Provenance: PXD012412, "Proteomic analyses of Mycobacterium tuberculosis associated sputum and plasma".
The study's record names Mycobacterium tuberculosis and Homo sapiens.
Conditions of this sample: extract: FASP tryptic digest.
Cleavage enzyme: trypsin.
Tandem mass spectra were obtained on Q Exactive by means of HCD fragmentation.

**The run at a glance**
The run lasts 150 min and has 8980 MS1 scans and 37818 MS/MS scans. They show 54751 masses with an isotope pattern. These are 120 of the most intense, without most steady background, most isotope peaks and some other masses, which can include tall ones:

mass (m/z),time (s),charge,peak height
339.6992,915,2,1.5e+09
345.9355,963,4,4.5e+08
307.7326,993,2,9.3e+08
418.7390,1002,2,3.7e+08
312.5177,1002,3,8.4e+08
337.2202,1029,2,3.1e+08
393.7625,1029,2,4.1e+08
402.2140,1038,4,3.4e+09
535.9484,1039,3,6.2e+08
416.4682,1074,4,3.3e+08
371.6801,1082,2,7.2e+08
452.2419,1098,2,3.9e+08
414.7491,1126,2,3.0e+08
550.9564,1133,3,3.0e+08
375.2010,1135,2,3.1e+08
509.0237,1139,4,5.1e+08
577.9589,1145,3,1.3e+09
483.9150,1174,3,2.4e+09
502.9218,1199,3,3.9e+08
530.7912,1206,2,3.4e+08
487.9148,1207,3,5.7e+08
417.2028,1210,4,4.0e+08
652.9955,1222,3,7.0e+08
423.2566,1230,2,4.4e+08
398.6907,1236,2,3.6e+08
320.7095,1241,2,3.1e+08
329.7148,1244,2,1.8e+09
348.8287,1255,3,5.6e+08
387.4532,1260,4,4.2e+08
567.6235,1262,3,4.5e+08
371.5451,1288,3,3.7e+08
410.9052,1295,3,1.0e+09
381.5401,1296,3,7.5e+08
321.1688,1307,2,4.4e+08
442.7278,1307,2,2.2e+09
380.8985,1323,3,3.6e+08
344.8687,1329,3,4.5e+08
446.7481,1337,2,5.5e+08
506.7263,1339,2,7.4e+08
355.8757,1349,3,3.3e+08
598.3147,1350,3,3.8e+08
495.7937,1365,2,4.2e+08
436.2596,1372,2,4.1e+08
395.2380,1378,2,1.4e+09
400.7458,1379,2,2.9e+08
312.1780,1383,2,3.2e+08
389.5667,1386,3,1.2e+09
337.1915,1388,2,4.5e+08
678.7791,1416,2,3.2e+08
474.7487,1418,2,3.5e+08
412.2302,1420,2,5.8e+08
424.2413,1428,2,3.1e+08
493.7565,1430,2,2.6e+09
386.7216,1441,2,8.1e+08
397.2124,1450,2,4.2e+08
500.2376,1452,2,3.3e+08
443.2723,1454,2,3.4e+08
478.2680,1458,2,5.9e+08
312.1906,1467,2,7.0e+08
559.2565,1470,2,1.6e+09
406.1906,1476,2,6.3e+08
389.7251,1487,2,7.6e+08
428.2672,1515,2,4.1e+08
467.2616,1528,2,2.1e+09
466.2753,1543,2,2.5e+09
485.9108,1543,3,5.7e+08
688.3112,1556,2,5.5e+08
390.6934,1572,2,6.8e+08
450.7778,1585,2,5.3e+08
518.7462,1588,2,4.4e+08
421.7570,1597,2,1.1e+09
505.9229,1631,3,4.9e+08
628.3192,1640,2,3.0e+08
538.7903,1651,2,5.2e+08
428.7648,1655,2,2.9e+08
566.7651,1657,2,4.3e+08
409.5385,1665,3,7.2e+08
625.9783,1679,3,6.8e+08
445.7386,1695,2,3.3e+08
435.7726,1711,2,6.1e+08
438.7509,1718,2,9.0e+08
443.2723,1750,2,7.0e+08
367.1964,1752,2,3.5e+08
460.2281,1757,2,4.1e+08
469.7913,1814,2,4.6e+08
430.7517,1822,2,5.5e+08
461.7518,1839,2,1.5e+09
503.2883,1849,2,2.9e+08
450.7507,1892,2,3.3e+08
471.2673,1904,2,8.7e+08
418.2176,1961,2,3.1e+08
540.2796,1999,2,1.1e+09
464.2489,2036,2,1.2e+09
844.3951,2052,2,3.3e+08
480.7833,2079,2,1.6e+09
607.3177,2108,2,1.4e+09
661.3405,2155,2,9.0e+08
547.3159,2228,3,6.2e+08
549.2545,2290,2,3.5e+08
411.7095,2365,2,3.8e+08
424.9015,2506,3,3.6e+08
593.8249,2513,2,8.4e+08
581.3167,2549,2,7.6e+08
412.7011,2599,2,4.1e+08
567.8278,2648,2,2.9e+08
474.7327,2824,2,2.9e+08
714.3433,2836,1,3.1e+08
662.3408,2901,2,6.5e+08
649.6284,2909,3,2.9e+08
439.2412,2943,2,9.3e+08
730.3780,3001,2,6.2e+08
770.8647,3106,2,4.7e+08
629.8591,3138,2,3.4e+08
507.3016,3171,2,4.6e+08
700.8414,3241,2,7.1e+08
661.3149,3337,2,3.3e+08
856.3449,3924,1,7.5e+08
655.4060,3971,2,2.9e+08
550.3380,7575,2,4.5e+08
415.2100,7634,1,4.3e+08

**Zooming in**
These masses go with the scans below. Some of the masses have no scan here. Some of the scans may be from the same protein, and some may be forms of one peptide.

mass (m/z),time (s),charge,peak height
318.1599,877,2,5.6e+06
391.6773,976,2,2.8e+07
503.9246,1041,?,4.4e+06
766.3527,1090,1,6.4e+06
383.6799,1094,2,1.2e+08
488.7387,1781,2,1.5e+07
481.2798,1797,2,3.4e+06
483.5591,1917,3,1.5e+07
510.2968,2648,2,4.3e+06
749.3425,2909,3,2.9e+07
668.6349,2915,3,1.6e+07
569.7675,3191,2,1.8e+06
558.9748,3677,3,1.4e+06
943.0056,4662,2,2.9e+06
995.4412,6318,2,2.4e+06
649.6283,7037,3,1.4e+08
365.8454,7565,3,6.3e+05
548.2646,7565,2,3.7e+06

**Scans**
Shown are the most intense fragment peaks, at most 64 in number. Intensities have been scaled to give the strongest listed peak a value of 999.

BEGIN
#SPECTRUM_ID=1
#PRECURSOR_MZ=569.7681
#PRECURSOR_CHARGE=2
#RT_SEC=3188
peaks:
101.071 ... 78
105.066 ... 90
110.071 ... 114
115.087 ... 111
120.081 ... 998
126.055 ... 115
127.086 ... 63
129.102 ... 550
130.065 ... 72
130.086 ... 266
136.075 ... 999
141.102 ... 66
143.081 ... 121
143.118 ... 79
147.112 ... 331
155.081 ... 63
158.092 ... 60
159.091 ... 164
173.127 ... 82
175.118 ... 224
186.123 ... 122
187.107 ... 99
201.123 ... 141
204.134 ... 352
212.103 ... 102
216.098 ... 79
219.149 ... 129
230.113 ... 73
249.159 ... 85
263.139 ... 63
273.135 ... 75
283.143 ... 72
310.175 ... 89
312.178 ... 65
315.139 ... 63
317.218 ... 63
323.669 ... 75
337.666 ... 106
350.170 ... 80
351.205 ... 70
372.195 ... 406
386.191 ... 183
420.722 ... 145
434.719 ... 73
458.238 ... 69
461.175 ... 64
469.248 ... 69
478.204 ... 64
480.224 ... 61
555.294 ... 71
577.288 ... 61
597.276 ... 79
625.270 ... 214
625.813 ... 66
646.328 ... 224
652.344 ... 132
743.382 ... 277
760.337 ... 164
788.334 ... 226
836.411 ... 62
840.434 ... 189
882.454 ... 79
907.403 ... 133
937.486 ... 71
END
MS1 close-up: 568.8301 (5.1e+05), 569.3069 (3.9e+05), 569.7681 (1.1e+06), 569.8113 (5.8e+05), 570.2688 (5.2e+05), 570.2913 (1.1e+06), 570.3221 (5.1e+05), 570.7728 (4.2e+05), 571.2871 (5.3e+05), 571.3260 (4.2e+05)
Annotated peaks:
120.081	F immonium
129.102	y1-H2O
130.086	y1-NH3
136.075	Y immonium
147.112	y1
186.123	y2-H2O
187.107	y2-NH3
204.134	y2
315.139	b2
351.205	y3
461.175	b3-NH3
478.204	b3
597.276	a4
625.270	b4
760.337	a5
788.334	b5
Plausible peptides: {"[Carbamyl]-DRYFYFGK": "highly likely, 85%", "something unlisted": "less likely, 15%"}
Protein: Pancreatic adenocarcinoma up-regulated factor (ZG16B, Q96DA0)

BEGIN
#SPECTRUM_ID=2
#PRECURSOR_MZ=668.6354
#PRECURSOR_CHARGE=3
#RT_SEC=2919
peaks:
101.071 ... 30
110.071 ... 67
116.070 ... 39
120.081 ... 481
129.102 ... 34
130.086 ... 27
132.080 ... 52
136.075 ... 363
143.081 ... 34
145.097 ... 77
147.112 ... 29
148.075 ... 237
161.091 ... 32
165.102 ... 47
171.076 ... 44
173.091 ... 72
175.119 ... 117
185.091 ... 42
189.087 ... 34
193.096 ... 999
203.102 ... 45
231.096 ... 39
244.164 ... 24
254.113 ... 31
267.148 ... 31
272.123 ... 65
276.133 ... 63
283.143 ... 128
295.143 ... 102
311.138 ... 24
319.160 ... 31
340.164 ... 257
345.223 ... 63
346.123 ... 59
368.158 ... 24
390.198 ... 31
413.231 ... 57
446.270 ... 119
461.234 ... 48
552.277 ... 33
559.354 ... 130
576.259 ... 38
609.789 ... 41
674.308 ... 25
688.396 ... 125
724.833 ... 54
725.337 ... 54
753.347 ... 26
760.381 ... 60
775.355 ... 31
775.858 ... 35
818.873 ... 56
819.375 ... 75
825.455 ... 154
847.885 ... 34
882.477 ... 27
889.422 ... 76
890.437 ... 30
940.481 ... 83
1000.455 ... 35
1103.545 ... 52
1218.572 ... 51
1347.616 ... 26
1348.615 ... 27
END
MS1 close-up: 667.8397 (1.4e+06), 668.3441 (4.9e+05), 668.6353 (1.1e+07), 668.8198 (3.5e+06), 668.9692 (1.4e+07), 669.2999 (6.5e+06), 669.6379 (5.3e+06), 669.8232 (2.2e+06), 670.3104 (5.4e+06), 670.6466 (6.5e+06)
Annotated peaks: -
Plausible peptides: no reliable match

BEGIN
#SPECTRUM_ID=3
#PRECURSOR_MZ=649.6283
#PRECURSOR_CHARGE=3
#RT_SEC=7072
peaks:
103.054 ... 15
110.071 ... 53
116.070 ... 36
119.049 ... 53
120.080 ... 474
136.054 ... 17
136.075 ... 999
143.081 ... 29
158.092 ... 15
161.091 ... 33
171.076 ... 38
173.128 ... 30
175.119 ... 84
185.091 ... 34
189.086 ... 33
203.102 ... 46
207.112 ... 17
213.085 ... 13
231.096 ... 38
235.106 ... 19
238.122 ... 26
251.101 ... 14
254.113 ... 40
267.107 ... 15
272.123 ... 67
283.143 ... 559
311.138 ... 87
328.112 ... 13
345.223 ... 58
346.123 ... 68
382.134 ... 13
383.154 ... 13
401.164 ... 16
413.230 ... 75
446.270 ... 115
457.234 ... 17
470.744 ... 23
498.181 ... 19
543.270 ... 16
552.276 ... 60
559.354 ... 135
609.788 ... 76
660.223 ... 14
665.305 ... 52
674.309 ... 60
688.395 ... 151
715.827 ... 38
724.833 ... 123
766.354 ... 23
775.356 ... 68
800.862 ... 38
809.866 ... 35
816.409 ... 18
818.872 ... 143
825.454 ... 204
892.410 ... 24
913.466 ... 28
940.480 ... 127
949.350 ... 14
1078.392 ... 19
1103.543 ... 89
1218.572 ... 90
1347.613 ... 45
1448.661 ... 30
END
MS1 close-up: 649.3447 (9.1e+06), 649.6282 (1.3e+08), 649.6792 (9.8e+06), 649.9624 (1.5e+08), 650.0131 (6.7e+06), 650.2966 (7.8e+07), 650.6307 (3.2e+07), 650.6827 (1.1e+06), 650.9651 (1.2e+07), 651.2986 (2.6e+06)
Annotated peaks:
110.071	H immonium
120.080	F immonium
136.075	Y immonium
158.092	y1-NH3
161.091	int. ST-CO
171.076	int. ST-H2O
175.119	y1
185.091	int. TT-H2O
189.086	int. ST
203.102	int. TT
207.112	int. FS-CO
213.085	int. TE-H2O
231.096	int. TE
235.106	int. FS
267.107	int. HE
283.143	a2
311.138	b2
328.112	int. TED-H2O
345.223	y3
346.123	int. TED
382.134	int. DHE
413.230	y7++
446.270	y4
470.744	y8++
543.270	y9-H2O++
552.276	y9++
559.354	y5
609.788	y10++
665.305	y11-H2O++
674.309	y11++
688.395	y6
715.827	y12-H2O++
724.833	y12++
766.354	y13-H2O++
775.356	y13++
809.866	y14-H2O++
818.872	y14++
825.454	y7
892.410	y15++
940.480	y8
1103.543	y9
1218.572	y10
1347.613	y11
1448.661	y12
Plausible peptides: {"YFSTTEDYDHEITGLR": "almost certain, 99%"}
Protein: Pancreatic adenocarcinoma up-regulated factor (ZG16B, Q96DA0)

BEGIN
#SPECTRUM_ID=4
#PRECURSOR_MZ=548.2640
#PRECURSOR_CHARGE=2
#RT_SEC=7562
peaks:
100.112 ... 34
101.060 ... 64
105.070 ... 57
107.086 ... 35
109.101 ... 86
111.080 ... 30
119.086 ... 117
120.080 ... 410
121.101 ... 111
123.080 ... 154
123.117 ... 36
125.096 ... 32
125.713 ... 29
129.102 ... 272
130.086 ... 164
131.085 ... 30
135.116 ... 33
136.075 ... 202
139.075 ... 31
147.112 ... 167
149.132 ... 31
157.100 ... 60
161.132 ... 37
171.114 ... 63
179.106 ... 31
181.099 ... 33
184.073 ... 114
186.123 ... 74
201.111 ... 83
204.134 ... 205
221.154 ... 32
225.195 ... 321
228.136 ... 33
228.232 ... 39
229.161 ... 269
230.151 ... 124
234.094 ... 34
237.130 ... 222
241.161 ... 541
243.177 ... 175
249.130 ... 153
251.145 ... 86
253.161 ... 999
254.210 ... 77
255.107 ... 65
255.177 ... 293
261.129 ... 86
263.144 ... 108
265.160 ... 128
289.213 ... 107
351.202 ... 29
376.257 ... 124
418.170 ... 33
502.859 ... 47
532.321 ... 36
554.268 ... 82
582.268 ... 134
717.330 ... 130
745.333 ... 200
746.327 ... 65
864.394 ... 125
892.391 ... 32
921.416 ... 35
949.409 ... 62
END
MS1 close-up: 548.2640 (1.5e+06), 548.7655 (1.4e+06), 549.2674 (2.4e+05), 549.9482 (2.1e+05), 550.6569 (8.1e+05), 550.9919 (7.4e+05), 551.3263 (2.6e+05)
Compared with scan 1, the neutral mass is about 43.01 Da lighter. The peaks in common include that scan's y1, y2 and y3. Shifted by that mass: scan 1's b4 to 582.268, b5 to 745.333.
Annotated peaks:
120.080	F immonium
129.102	y1-H2O
130.086	y1-NH3
136.075	Y immonium
147.112	y1
186.123	y2-H2O
204.134	y2
255.107	b2-NH3
351.202	y3
418.170	b3-NH3
554.268	a4
582.268	b4
717.330	a5
745.333	b5
892.391	b6
949.409	b7
Plausible peptides: {"DRYFYFGK": "almost certain, 99%"}
Protein: Pancreatic adenocarcinoma up-regulated factor (ZG16B, Q96DA0)

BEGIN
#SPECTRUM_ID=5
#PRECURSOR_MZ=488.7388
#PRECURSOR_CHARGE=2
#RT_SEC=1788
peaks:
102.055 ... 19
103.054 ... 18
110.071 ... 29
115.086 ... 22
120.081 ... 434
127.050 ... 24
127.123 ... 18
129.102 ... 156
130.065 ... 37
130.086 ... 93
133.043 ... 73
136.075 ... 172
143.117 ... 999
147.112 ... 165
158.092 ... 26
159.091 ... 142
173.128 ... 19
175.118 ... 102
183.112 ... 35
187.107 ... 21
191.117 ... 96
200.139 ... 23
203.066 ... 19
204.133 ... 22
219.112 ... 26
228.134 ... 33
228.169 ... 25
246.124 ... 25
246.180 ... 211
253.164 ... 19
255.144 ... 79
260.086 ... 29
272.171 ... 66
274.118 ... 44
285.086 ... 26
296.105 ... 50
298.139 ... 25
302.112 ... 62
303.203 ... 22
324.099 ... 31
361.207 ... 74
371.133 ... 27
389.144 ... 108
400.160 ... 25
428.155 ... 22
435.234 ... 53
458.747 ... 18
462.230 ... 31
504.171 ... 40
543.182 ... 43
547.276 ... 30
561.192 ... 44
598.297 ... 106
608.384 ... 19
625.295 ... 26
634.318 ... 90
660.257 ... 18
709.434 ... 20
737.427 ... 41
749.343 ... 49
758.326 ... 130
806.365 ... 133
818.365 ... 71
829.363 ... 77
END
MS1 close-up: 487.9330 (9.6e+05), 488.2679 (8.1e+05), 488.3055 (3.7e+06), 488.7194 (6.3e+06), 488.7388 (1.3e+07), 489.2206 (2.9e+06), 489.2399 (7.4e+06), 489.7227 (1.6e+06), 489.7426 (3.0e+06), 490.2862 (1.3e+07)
Annotated peaks:
129.102	y1-H2O
130.086	y1-NH3
143.117	a1
147.112	y1
159.091	W immonium
200.139	a2
203.066	int. DS
228.134	b2
228.169	y2-H2O
246.124	int. SW-CO
246.180	y2
260.086	int. GDS
274.118	int. SW
302.112	int. WD
361.207	y3
371.133	int. DSW-H2O
389.144	int. DSW
504.171	int. DSWD
634.318	y5
749.343	y6
806.365	y7
Plausible peptides: {"[Carbamidomethyl]-LGDSWDVK": "highly likely, 90%"}
Protein: Pancreatic adenocarcinoma up-regulated factor (ZG16B, Q96DA0)

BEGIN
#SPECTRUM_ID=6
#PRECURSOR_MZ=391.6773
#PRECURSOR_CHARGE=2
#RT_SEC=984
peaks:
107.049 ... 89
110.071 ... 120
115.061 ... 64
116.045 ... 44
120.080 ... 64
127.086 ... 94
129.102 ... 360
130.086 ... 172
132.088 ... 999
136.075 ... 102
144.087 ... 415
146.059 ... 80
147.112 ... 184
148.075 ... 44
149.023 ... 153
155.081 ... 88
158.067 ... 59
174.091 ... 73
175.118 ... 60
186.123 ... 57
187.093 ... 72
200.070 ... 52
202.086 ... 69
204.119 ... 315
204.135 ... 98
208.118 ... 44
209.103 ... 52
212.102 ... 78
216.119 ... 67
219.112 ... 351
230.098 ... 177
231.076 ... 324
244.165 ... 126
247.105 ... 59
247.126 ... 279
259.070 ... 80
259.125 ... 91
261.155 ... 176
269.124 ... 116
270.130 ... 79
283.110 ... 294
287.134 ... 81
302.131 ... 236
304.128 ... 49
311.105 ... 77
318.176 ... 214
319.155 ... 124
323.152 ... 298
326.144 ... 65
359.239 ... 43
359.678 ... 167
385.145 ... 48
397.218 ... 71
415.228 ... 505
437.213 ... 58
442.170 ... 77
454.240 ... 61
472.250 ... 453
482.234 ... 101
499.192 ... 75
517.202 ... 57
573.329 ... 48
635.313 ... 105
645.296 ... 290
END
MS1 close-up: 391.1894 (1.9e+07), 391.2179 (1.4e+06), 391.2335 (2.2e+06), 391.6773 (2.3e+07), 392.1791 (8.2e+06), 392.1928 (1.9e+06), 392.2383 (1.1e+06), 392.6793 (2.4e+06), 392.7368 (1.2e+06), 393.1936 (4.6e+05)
Annotated peaks:
129.102	y1-H2O
130.086	y1-NH3
136.075	Y immonium
147.112	y1
186.123	y2-H2O
204.135	y2
208.118	y5++
212.102	int. GPG
247.105	b2-CH4SO
261.155	y3
269.124	int. GPGG
283.110	a2
304.128	b3-CH4SO
311.105	b2
318.176	y4
359.678	prec-CH4SO++
415.228	y5
472.250	y6
635.313	y7
Plausible peptides: {"M[Oxidation]YGPGGGK": "almost certain, 99%"}
Protein: Pancreatic adenocarcinoma up-regulated factor (ZG16B, Q96DA0)

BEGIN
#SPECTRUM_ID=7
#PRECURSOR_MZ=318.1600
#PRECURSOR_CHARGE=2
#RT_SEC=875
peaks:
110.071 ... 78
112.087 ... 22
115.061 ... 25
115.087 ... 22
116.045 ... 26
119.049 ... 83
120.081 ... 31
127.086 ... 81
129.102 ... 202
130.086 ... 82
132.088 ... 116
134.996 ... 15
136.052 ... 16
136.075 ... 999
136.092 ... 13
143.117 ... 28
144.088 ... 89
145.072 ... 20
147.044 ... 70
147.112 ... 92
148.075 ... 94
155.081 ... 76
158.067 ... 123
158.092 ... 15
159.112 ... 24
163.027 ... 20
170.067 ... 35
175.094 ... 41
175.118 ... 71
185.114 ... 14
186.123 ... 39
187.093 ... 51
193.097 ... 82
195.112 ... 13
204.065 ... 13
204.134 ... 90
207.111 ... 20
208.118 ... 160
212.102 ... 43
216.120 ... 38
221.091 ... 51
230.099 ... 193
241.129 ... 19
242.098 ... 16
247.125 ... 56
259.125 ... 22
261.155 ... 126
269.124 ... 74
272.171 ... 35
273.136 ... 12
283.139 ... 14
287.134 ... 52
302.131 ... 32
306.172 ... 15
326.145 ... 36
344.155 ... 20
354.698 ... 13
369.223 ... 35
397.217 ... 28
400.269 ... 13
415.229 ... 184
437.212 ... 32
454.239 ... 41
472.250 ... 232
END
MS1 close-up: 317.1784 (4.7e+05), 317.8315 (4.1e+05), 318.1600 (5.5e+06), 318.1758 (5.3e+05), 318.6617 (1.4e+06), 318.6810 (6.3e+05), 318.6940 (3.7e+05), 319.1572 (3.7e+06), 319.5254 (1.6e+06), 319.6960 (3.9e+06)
Relative to scan 6, the neutral mass is about 147.03 Da lighter. Recurring here: scan 6's y1, y2, y3, y5, y5++ and y6.
Annotated peaks:
127.086	int. GP-CO
129.102	y1-H2O
130.086	y1-NH3
136.075	Y immonium
147.112	y1
155.081	int. GP
186.123	y2-H2O
193.097	a2
204.134	y2
208.118	y5++
212.102	int. GPG
221.091	b2
261.155	y3
269.124	int. GPGG
415.229	y5
472.250	y6
Plausible peptides: {"YGPGGGK": "highly likely, 95%"}
Protein: Pancreatic adenocarcinoma up-regulated factor (ZG16B, Q96DA0)

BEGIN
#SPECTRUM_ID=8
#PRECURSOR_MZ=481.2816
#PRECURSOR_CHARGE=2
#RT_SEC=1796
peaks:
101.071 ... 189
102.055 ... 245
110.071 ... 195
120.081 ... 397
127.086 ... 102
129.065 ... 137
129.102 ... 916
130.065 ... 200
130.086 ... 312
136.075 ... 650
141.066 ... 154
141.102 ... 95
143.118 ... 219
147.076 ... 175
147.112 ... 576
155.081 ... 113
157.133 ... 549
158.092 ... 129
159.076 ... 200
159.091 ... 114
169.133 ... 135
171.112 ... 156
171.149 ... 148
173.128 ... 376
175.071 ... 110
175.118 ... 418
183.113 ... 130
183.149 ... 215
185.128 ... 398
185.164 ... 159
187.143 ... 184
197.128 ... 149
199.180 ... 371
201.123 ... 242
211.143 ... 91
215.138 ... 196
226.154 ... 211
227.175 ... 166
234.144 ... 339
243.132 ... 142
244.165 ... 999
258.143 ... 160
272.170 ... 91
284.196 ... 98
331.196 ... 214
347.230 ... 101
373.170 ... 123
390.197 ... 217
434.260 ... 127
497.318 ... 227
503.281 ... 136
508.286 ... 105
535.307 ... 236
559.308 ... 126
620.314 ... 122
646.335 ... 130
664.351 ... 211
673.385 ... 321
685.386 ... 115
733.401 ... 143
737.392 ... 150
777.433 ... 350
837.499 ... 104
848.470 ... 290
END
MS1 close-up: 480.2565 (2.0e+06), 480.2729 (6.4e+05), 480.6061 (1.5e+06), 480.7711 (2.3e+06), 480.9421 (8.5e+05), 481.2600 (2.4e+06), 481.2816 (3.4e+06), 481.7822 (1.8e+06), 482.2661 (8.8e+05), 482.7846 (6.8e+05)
Annotated peaks:
102.055	E immonium
129.102	y1-H2O
130.086	y1-NH3
147.112	y1
157.133	a2
185.128	b2
234.144	y2
347.230	y3
434.260	y4
535.307	y5
646.335	y6-H2O
664.351	y6
777.433	y7
848.470	y8
Plausible peptides: {"IALETSLSK": "almost certain, 99%"}
Protein: Intercellular adhesion molecule 3 (ICAM3, P32942)

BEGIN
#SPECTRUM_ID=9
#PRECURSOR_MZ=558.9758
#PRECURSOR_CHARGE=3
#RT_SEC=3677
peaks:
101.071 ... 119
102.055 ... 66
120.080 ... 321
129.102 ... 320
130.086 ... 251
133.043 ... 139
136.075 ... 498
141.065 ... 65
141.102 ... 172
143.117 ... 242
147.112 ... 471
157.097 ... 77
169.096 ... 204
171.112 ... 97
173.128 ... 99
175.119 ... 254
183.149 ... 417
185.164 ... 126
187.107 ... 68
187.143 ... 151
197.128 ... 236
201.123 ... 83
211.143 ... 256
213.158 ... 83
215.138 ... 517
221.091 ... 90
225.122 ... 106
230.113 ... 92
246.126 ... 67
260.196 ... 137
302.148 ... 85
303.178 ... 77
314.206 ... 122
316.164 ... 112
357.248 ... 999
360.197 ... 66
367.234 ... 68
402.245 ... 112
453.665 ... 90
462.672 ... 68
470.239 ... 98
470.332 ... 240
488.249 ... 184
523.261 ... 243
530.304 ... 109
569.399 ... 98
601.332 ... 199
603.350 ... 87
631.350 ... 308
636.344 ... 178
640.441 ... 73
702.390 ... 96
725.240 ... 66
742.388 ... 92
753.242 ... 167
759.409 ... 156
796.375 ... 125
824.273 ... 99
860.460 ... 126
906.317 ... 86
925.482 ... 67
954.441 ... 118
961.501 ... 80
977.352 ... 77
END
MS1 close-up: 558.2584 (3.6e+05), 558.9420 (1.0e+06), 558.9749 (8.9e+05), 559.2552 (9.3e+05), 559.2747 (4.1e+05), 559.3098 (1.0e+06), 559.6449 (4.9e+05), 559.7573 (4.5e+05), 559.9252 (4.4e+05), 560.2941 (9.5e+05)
Annotated peaks:
101.071	Q immonium
120.080	F immonium
141.102	a2
169.096	b2
175.119	y1
303.178	y2
316.164	b3
402.245	y3
470.239	b5-H2O
488.249	b5
530.304	y4
601.332	b6
631.350	y5
742.388	y6-NH3
759.409	y6
860.460	y7
961.501	y8
Plausible peptides: {"PAFTALLTTQTQVQR": "almost certain, 99%"}
Protein: Cysteine-rich secretory protein 3 (CRISP3, P54108)

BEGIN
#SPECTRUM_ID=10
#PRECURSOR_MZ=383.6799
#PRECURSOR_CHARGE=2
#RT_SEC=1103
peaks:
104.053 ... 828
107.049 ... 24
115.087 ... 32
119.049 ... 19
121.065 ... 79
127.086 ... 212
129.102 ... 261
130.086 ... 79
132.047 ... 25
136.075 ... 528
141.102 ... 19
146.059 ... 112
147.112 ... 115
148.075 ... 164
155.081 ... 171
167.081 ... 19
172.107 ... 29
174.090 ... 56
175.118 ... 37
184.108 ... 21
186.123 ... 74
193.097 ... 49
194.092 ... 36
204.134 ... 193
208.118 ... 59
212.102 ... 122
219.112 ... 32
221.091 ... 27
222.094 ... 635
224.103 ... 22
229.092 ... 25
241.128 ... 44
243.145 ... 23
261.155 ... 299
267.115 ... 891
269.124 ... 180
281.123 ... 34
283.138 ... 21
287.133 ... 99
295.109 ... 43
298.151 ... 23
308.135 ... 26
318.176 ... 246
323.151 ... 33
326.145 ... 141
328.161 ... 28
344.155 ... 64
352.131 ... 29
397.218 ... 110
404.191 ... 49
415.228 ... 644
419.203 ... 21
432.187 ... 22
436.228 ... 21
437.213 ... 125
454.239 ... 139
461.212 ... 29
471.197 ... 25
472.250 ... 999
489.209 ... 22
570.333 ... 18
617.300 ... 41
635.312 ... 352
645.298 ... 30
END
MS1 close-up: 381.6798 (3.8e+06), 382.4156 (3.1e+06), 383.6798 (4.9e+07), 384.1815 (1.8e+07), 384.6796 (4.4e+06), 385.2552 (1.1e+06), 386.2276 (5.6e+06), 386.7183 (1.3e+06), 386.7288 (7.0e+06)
Relative to scan 6, this peptide measures about 15.99 Da lighter. Recurring here: that scan's y1, y2, y3, y4, y5, y5++, y6 and y7. Moved by the same mass: scan 6's b2 to 295.109.
Annotated peaks:
104.053	M immonium
127.086	int. GP-CO
129.102	y1-H2O
130.086	y1-NH3
136.075	Y immonium
147.112	y1
155.081	int. GP
186.123	y2-H2O
193.097	int. YG-CO
204.134	y2
208.118	y5++
212.102	int. GPG
221.091	int. YG
243.145	y3-H2O
261.155	y3
267.115	a2
269.124	int. GPGG
295.109	b2
318.176	y4
352.131	b3
415.228	y5
472.250	y6
635.312	y7
Plausible peptides: {"MYGPGGGK": "almost certain, 99%"}
Protein: Pancreatic adenocarcinoma up-regulated factor (ZG16B, Q96DA0)

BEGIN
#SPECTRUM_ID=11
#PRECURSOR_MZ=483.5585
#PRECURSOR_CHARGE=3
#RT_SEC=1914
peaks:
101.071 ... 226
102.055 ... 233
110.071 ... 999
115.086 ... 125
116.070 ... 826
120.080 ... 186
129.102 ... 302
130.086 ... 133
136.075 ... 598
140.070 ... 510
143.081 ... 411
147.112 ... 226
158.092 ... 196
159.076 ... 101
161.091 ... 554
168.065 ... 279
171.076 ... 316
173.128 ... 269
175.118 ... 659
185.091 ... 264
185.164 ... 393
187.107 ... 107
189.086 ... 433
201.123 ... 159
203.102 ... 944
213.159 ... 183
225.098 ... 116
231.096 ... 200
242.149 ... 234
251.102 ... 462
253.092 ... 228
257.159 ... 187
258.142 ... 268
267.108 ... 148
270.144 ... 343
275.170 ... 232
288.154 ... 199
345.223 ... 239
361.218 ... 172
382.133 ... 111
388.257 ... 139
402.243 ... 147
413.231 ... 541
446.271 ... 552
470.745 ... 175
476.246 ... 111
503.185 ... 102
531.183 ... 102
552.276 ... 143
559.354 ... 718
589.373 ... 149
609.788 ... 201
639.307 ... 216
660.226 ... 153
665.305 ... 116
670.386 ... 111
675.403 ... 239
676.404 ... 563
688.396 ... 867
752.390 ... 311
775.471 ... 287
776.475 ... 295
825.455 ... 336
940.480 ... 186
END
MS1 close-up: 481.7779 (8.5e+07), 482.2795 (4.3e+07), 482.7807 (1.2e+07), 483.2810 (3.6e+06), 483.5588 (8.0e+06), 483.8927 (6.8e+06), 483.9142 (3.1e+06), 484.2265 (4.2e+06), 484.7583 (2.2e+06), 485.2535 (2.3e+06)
Relative to scan 3, this peptide measures about 498.21 Da lighter. The peaks in common include that scan's y5, y6, y7, y7++, y8, y8++, y9++ and y10++.
Annotated peaks:
102.055	E immonium
110.071	H immonium
136.075	Y immonium
158.092	y1-NH3
175.118	y1
203.102	a2
231.096	b2
345.223	y3
382.133	int. DHE
413.231	y7++
446.271	y4
470.745	y8++
531.183	int. DYDH
552.276	y9++
559.354	y5
609.788	y10++
665.305	y11-H2O++
670.386	y6-H2O
688.396	y6
825.455	y7
940.480	y8
Plausible peptides: {"TEDYDHEITGLR": "almost certain, 99%"}
Protein: Pancreatic adenocarcinoma up-regulated factor (ZG16B, Q96DA0)

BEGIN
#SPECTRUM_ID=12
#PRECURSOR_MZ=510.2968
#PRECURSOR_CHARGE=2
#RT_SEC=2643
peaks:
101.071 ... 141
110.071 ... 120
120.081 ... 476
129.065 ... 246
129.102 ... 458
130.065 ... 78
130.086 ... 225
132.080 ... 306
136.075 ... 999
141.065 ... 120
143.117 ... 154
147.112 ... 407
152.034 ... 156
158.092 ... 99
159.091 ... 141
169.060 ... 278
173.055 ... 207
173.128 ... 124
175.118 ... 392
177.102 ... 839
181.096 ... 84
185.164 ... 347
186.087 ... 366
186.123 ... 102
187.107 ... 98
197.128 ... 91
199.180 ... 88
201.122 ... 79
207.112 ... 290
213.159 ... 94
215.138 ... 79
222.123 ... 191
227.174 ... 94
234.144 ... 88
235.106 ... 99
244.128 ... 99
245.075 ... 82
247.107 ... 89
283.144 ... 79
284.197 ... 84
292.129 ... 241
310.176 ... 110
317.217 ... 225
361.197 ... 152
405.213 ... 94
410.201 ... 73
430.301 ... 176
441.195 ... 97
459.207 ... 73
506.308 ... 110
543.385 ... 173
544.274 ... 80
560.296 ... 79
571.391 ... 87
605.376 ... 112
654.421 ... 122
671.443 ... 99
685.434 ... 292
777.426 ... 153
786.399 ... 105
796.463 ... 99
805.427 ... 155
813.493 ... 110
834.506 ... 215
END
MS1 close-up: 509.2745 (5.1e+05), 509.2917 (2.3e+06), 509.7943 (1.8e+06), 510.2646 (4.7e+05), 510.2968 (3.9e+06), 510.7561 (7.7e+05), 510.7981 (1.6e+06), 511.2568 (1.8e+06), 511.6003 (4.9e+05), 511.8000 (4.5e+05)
Annotated peaks:
101.071	Q immonium
129.102	y1-H2O
130.086	y1-NH3
136.075	Y immonium
147.112	y1
158.092	a2
169.060	b2-NH3
186.087	b2
284.197	int. LLG
317.217	y3
405.213	int. YQL
430.301	y4
543.385	y5
654.421	y6-NH3
671.443	y6
834.506	y7
Plausible peptides: {"GQYQLLGIK": "almost certain, 99%"}
Protein: Pancreatic adenocarcinoma up-regulated factor (ZG16B, Q96DA0)

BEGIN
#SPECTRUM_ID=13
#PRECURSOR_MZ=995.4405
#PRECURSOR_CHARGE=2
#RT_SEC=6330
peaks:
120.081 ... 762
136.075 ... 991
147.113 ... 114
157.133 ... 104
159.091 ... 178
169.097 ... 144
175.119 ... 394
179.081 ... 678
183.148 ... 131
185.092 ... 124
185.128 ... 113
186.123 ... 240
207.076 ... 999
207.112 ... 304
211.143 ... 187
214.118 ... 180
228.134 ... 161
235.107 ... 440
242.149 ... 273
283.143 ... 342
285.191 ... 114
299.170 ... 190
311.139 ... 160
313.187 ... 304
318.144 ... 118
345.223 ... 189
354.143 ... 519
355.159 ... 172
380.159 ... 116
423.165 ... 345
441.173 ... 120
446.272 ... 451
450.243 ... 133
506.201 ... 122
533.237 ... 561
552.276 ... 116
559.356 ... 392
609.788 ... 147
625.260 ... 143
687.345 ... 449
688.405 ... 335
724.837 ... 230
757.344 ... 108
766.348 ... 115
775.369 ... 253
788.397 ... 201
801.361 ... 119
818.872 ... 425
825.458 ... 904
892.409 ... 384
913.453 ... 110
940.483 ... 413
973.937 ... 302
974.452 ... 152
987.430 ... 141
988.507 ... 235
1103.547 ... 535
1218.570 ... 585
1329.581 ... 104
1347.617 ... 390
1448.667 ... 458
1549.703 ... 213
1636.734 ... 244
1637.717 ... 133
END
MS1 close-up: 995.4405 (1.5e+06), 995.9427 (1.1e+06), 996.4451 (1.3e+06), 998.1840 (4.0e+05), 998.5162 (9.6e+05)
Compared with scan 3, the neutral mass is about 43.00 Da heavier. Recurring here: that scan's y10, y10++, y11, y12, y12++, y13++, y14++ and y15++. Shifted by that mass: that scan's b2 to 354.143.
Annotated peaks:
120.081	F immonium
136.075	Y immonium
175.119	y1
179.081	a1
207.076	b1
207.112	int. FS-CO
235.107	int. FS
345.223	y3
354.143	b2
423.165	b3-H2O
441.173	b3
446.272	y4
552.276	y9++
559.356	y5
609.788	y10++
625.260	b5-H2O
688.405	y6
724.837	y12++
766.348	y13-H2O++
775.369	y13++
818.872	y14++
825.458	y7
892.409	y15++
940.483	y8
1103.547	y9
1218.570	y10
1347.617	y11
1448.667	y12
1549.703	y13
1636.734	y14
Plausible peptides: {"[Carbamyl]-YFSTTEDYDHEITGLR": "highly likely, 90%"}
Protein: Pancreatic adenocarcinoma up-regulated factor (ZG16B, Q96DA0)

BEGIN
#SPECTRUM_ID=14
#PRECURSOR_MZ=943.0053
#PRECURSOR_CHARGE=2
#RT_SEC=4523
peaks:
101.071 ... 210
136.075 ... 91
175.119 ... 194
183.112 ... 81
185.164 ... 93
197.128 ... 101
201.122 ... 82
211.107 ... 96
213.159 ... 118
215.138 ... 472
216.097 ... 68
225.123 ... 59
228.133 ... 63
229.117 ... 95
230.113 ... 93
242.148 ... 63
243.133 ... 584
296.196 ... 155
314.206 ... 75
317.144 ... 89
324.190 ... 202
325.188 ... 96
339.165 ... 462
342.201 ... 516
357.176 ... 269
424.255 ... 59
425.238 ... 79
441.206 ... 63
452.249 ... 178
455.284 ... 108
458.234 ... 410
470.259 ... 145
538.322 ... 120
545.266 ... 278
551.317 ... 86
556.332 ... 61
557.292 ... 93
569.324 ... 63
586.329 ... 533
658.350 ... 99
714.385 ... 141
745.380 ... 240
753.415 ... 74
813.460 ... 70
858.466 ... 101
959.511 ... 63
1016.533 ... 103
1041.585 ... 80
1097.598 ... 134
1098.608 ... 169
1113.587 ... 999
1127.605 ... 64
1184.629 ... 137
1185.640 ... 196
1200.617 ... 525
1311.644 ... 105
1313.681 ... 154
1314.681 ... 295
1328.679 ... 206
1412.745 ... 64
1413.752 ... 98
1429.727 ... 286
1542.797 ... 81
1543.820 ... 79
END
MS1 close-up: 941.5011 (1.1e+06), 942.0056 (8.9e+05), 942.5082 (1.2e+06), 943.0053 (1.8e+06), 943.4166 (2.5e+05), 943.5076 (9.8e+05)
Annotated peaks:
101.071	Q immonium
175.119	y1
314.206	a3
324.190	b3-H2O
342.201	b3
1185.640	y9
1311.644	b11
1314.681	y10
1413.752	y11
1542.797	y12
Plausible peptides: {"LLDEVEELLEQERLR at M+1": "more likely than not, 70%", "something unlisted": "less likely, 30%"}
Protein: Golgin subfamily A member 6-like protein 4 (GOLGA6L4, A6NEF3) (or a close relative), if the peptide is right

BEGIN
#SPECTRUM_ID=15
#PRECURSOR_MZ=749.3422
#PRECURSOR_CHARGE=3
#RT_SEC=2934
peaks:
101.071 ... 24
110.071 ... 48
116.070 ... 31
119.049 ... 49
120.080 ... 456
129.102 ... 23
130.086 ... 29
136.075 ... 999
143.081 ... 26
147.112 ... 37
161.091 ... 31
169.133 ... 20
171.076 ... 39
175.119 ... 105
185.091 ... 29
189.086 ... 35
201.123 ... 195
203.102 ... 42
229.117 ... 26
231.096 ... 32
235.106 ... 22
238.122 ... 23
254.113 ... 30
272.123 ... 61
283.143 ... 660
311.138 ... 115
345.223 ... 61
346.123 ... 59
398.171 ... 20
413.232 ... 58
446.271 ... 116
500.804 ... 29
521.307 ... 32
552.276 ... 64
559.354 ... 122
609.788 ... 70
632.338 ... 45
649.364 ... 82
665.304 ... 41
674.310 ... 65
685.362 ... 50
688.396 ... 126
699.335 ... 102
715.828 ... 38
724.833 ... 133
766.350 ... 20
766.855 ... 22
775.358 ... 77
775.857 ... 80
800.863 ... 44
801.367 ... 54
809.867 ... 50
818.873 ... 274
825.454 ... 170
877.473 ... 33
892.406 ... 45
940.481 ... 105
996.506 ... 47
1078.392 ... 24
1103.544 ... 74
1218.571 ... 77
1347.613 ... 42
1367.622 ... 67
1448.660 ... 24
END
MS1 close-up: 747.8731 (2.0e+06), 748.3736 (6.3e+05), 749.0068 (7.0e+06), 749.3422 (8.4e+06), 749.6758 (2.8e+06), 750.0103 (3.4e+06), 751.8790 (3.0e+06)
Against scan 3, the neutral mass is about 299.14 Da heavier. Shared peaks include that scan's y10++, y11, y11++, y12, y12++, y13++, y14++ and y15++.
Annotated peaks:
110.071	H immonium
120.080	F immonium
136.075	Y immonium
161.091	int. ST-CO
171.076	int. ST-H2O
175.119	y1
185.091	int. TT-H2O
189.086	int. ST
203.102	int. TT
231.096	int. TE
235.106	int. FS
283.143	int. YF-CO
311.138	int. YF
345.223	y3
346.123	int. TED
398.171	int. YFS
413.232	y7++
446.271	y4
552.276	y9++
559.354	y5
609.788	y10++
665.304	y11-H2O++
674.310	y11++
688.396	y6
715.828	y12-H2O++
724.833	y12++
766.350	y13-H2O++
766.855	y13-H2O++ isotope
775.358	y13++
775.857	y13++ isotope
809.867	y14-H2O++
818.873	y14++
825.454	y7
892.406	y15++
940.481	y8
1103.544	y9
1218.571	y10
1347.613	y11
1448.660	y12
Plausible peptides: {"GGGKYFSTTEDYDHEITGLR": "highly likely, 90%"}
Protein: Pancreatic adenocarcinoma up-regulated factor (ZG16B, Q96DA0)

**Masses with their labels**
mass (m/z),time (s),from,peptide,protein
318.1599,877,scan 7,YGPGGGK,ZG16B
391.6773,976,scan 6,M[Oxidation]YGPGGGK,ZG16B
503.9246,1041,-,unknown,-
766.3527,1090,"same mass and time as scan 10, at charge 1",MYGPGGGK,ZG16B
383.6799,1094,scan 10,MYGPGGGK,ZG16B
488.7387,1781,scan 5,[Carbamidomethyl]-LGDSWDVK,ZG16B
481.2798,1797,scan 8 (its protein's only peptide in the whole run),IALETSLSK,ICAM3 (rests on one peptide)
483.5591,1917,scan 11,TEDYDHEITGLR,ZG16B
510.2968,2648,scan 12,GQYQLLGIK,ZG16B
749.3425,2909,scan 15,GGGKYFSTTEDYDHEITGLR,ZG16B
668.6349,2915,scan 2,unknown,-
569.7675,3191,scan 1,[Carbamyl]-DRYFYFGK,ZG16B
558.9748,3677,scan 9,PAFTALLTTQTQVQR,CRISP3
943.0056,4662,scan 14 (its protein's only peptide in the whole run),LLDEVEELLEQERLR at M+1 (uncertain),"GOLGA6L4 (or a close relative), if the peptide is right (rests on one peptide)"
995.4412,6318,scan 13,[Carbamyl]-YFSTTEDYDHEITGLR,ZG16B
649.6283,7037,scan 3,YFSTTEDYDHEITGLR,ZG16B
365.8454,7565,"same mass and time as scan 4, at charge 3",DRYFYFGK,ZG16B
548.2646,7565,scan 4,DRYFYFGK,ZG16B

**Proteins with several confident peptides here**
- Scans 1, 3, 4, 5, 6, 7, 10, 11, 12, 13 and 15: 8 peptides of Pancreatic adenocarcinoma up-regulated factor (ZG16B, Q96DA0). These scans cover residues 19-42, 57-64, 104-111 and 133-141 of its 172 residues.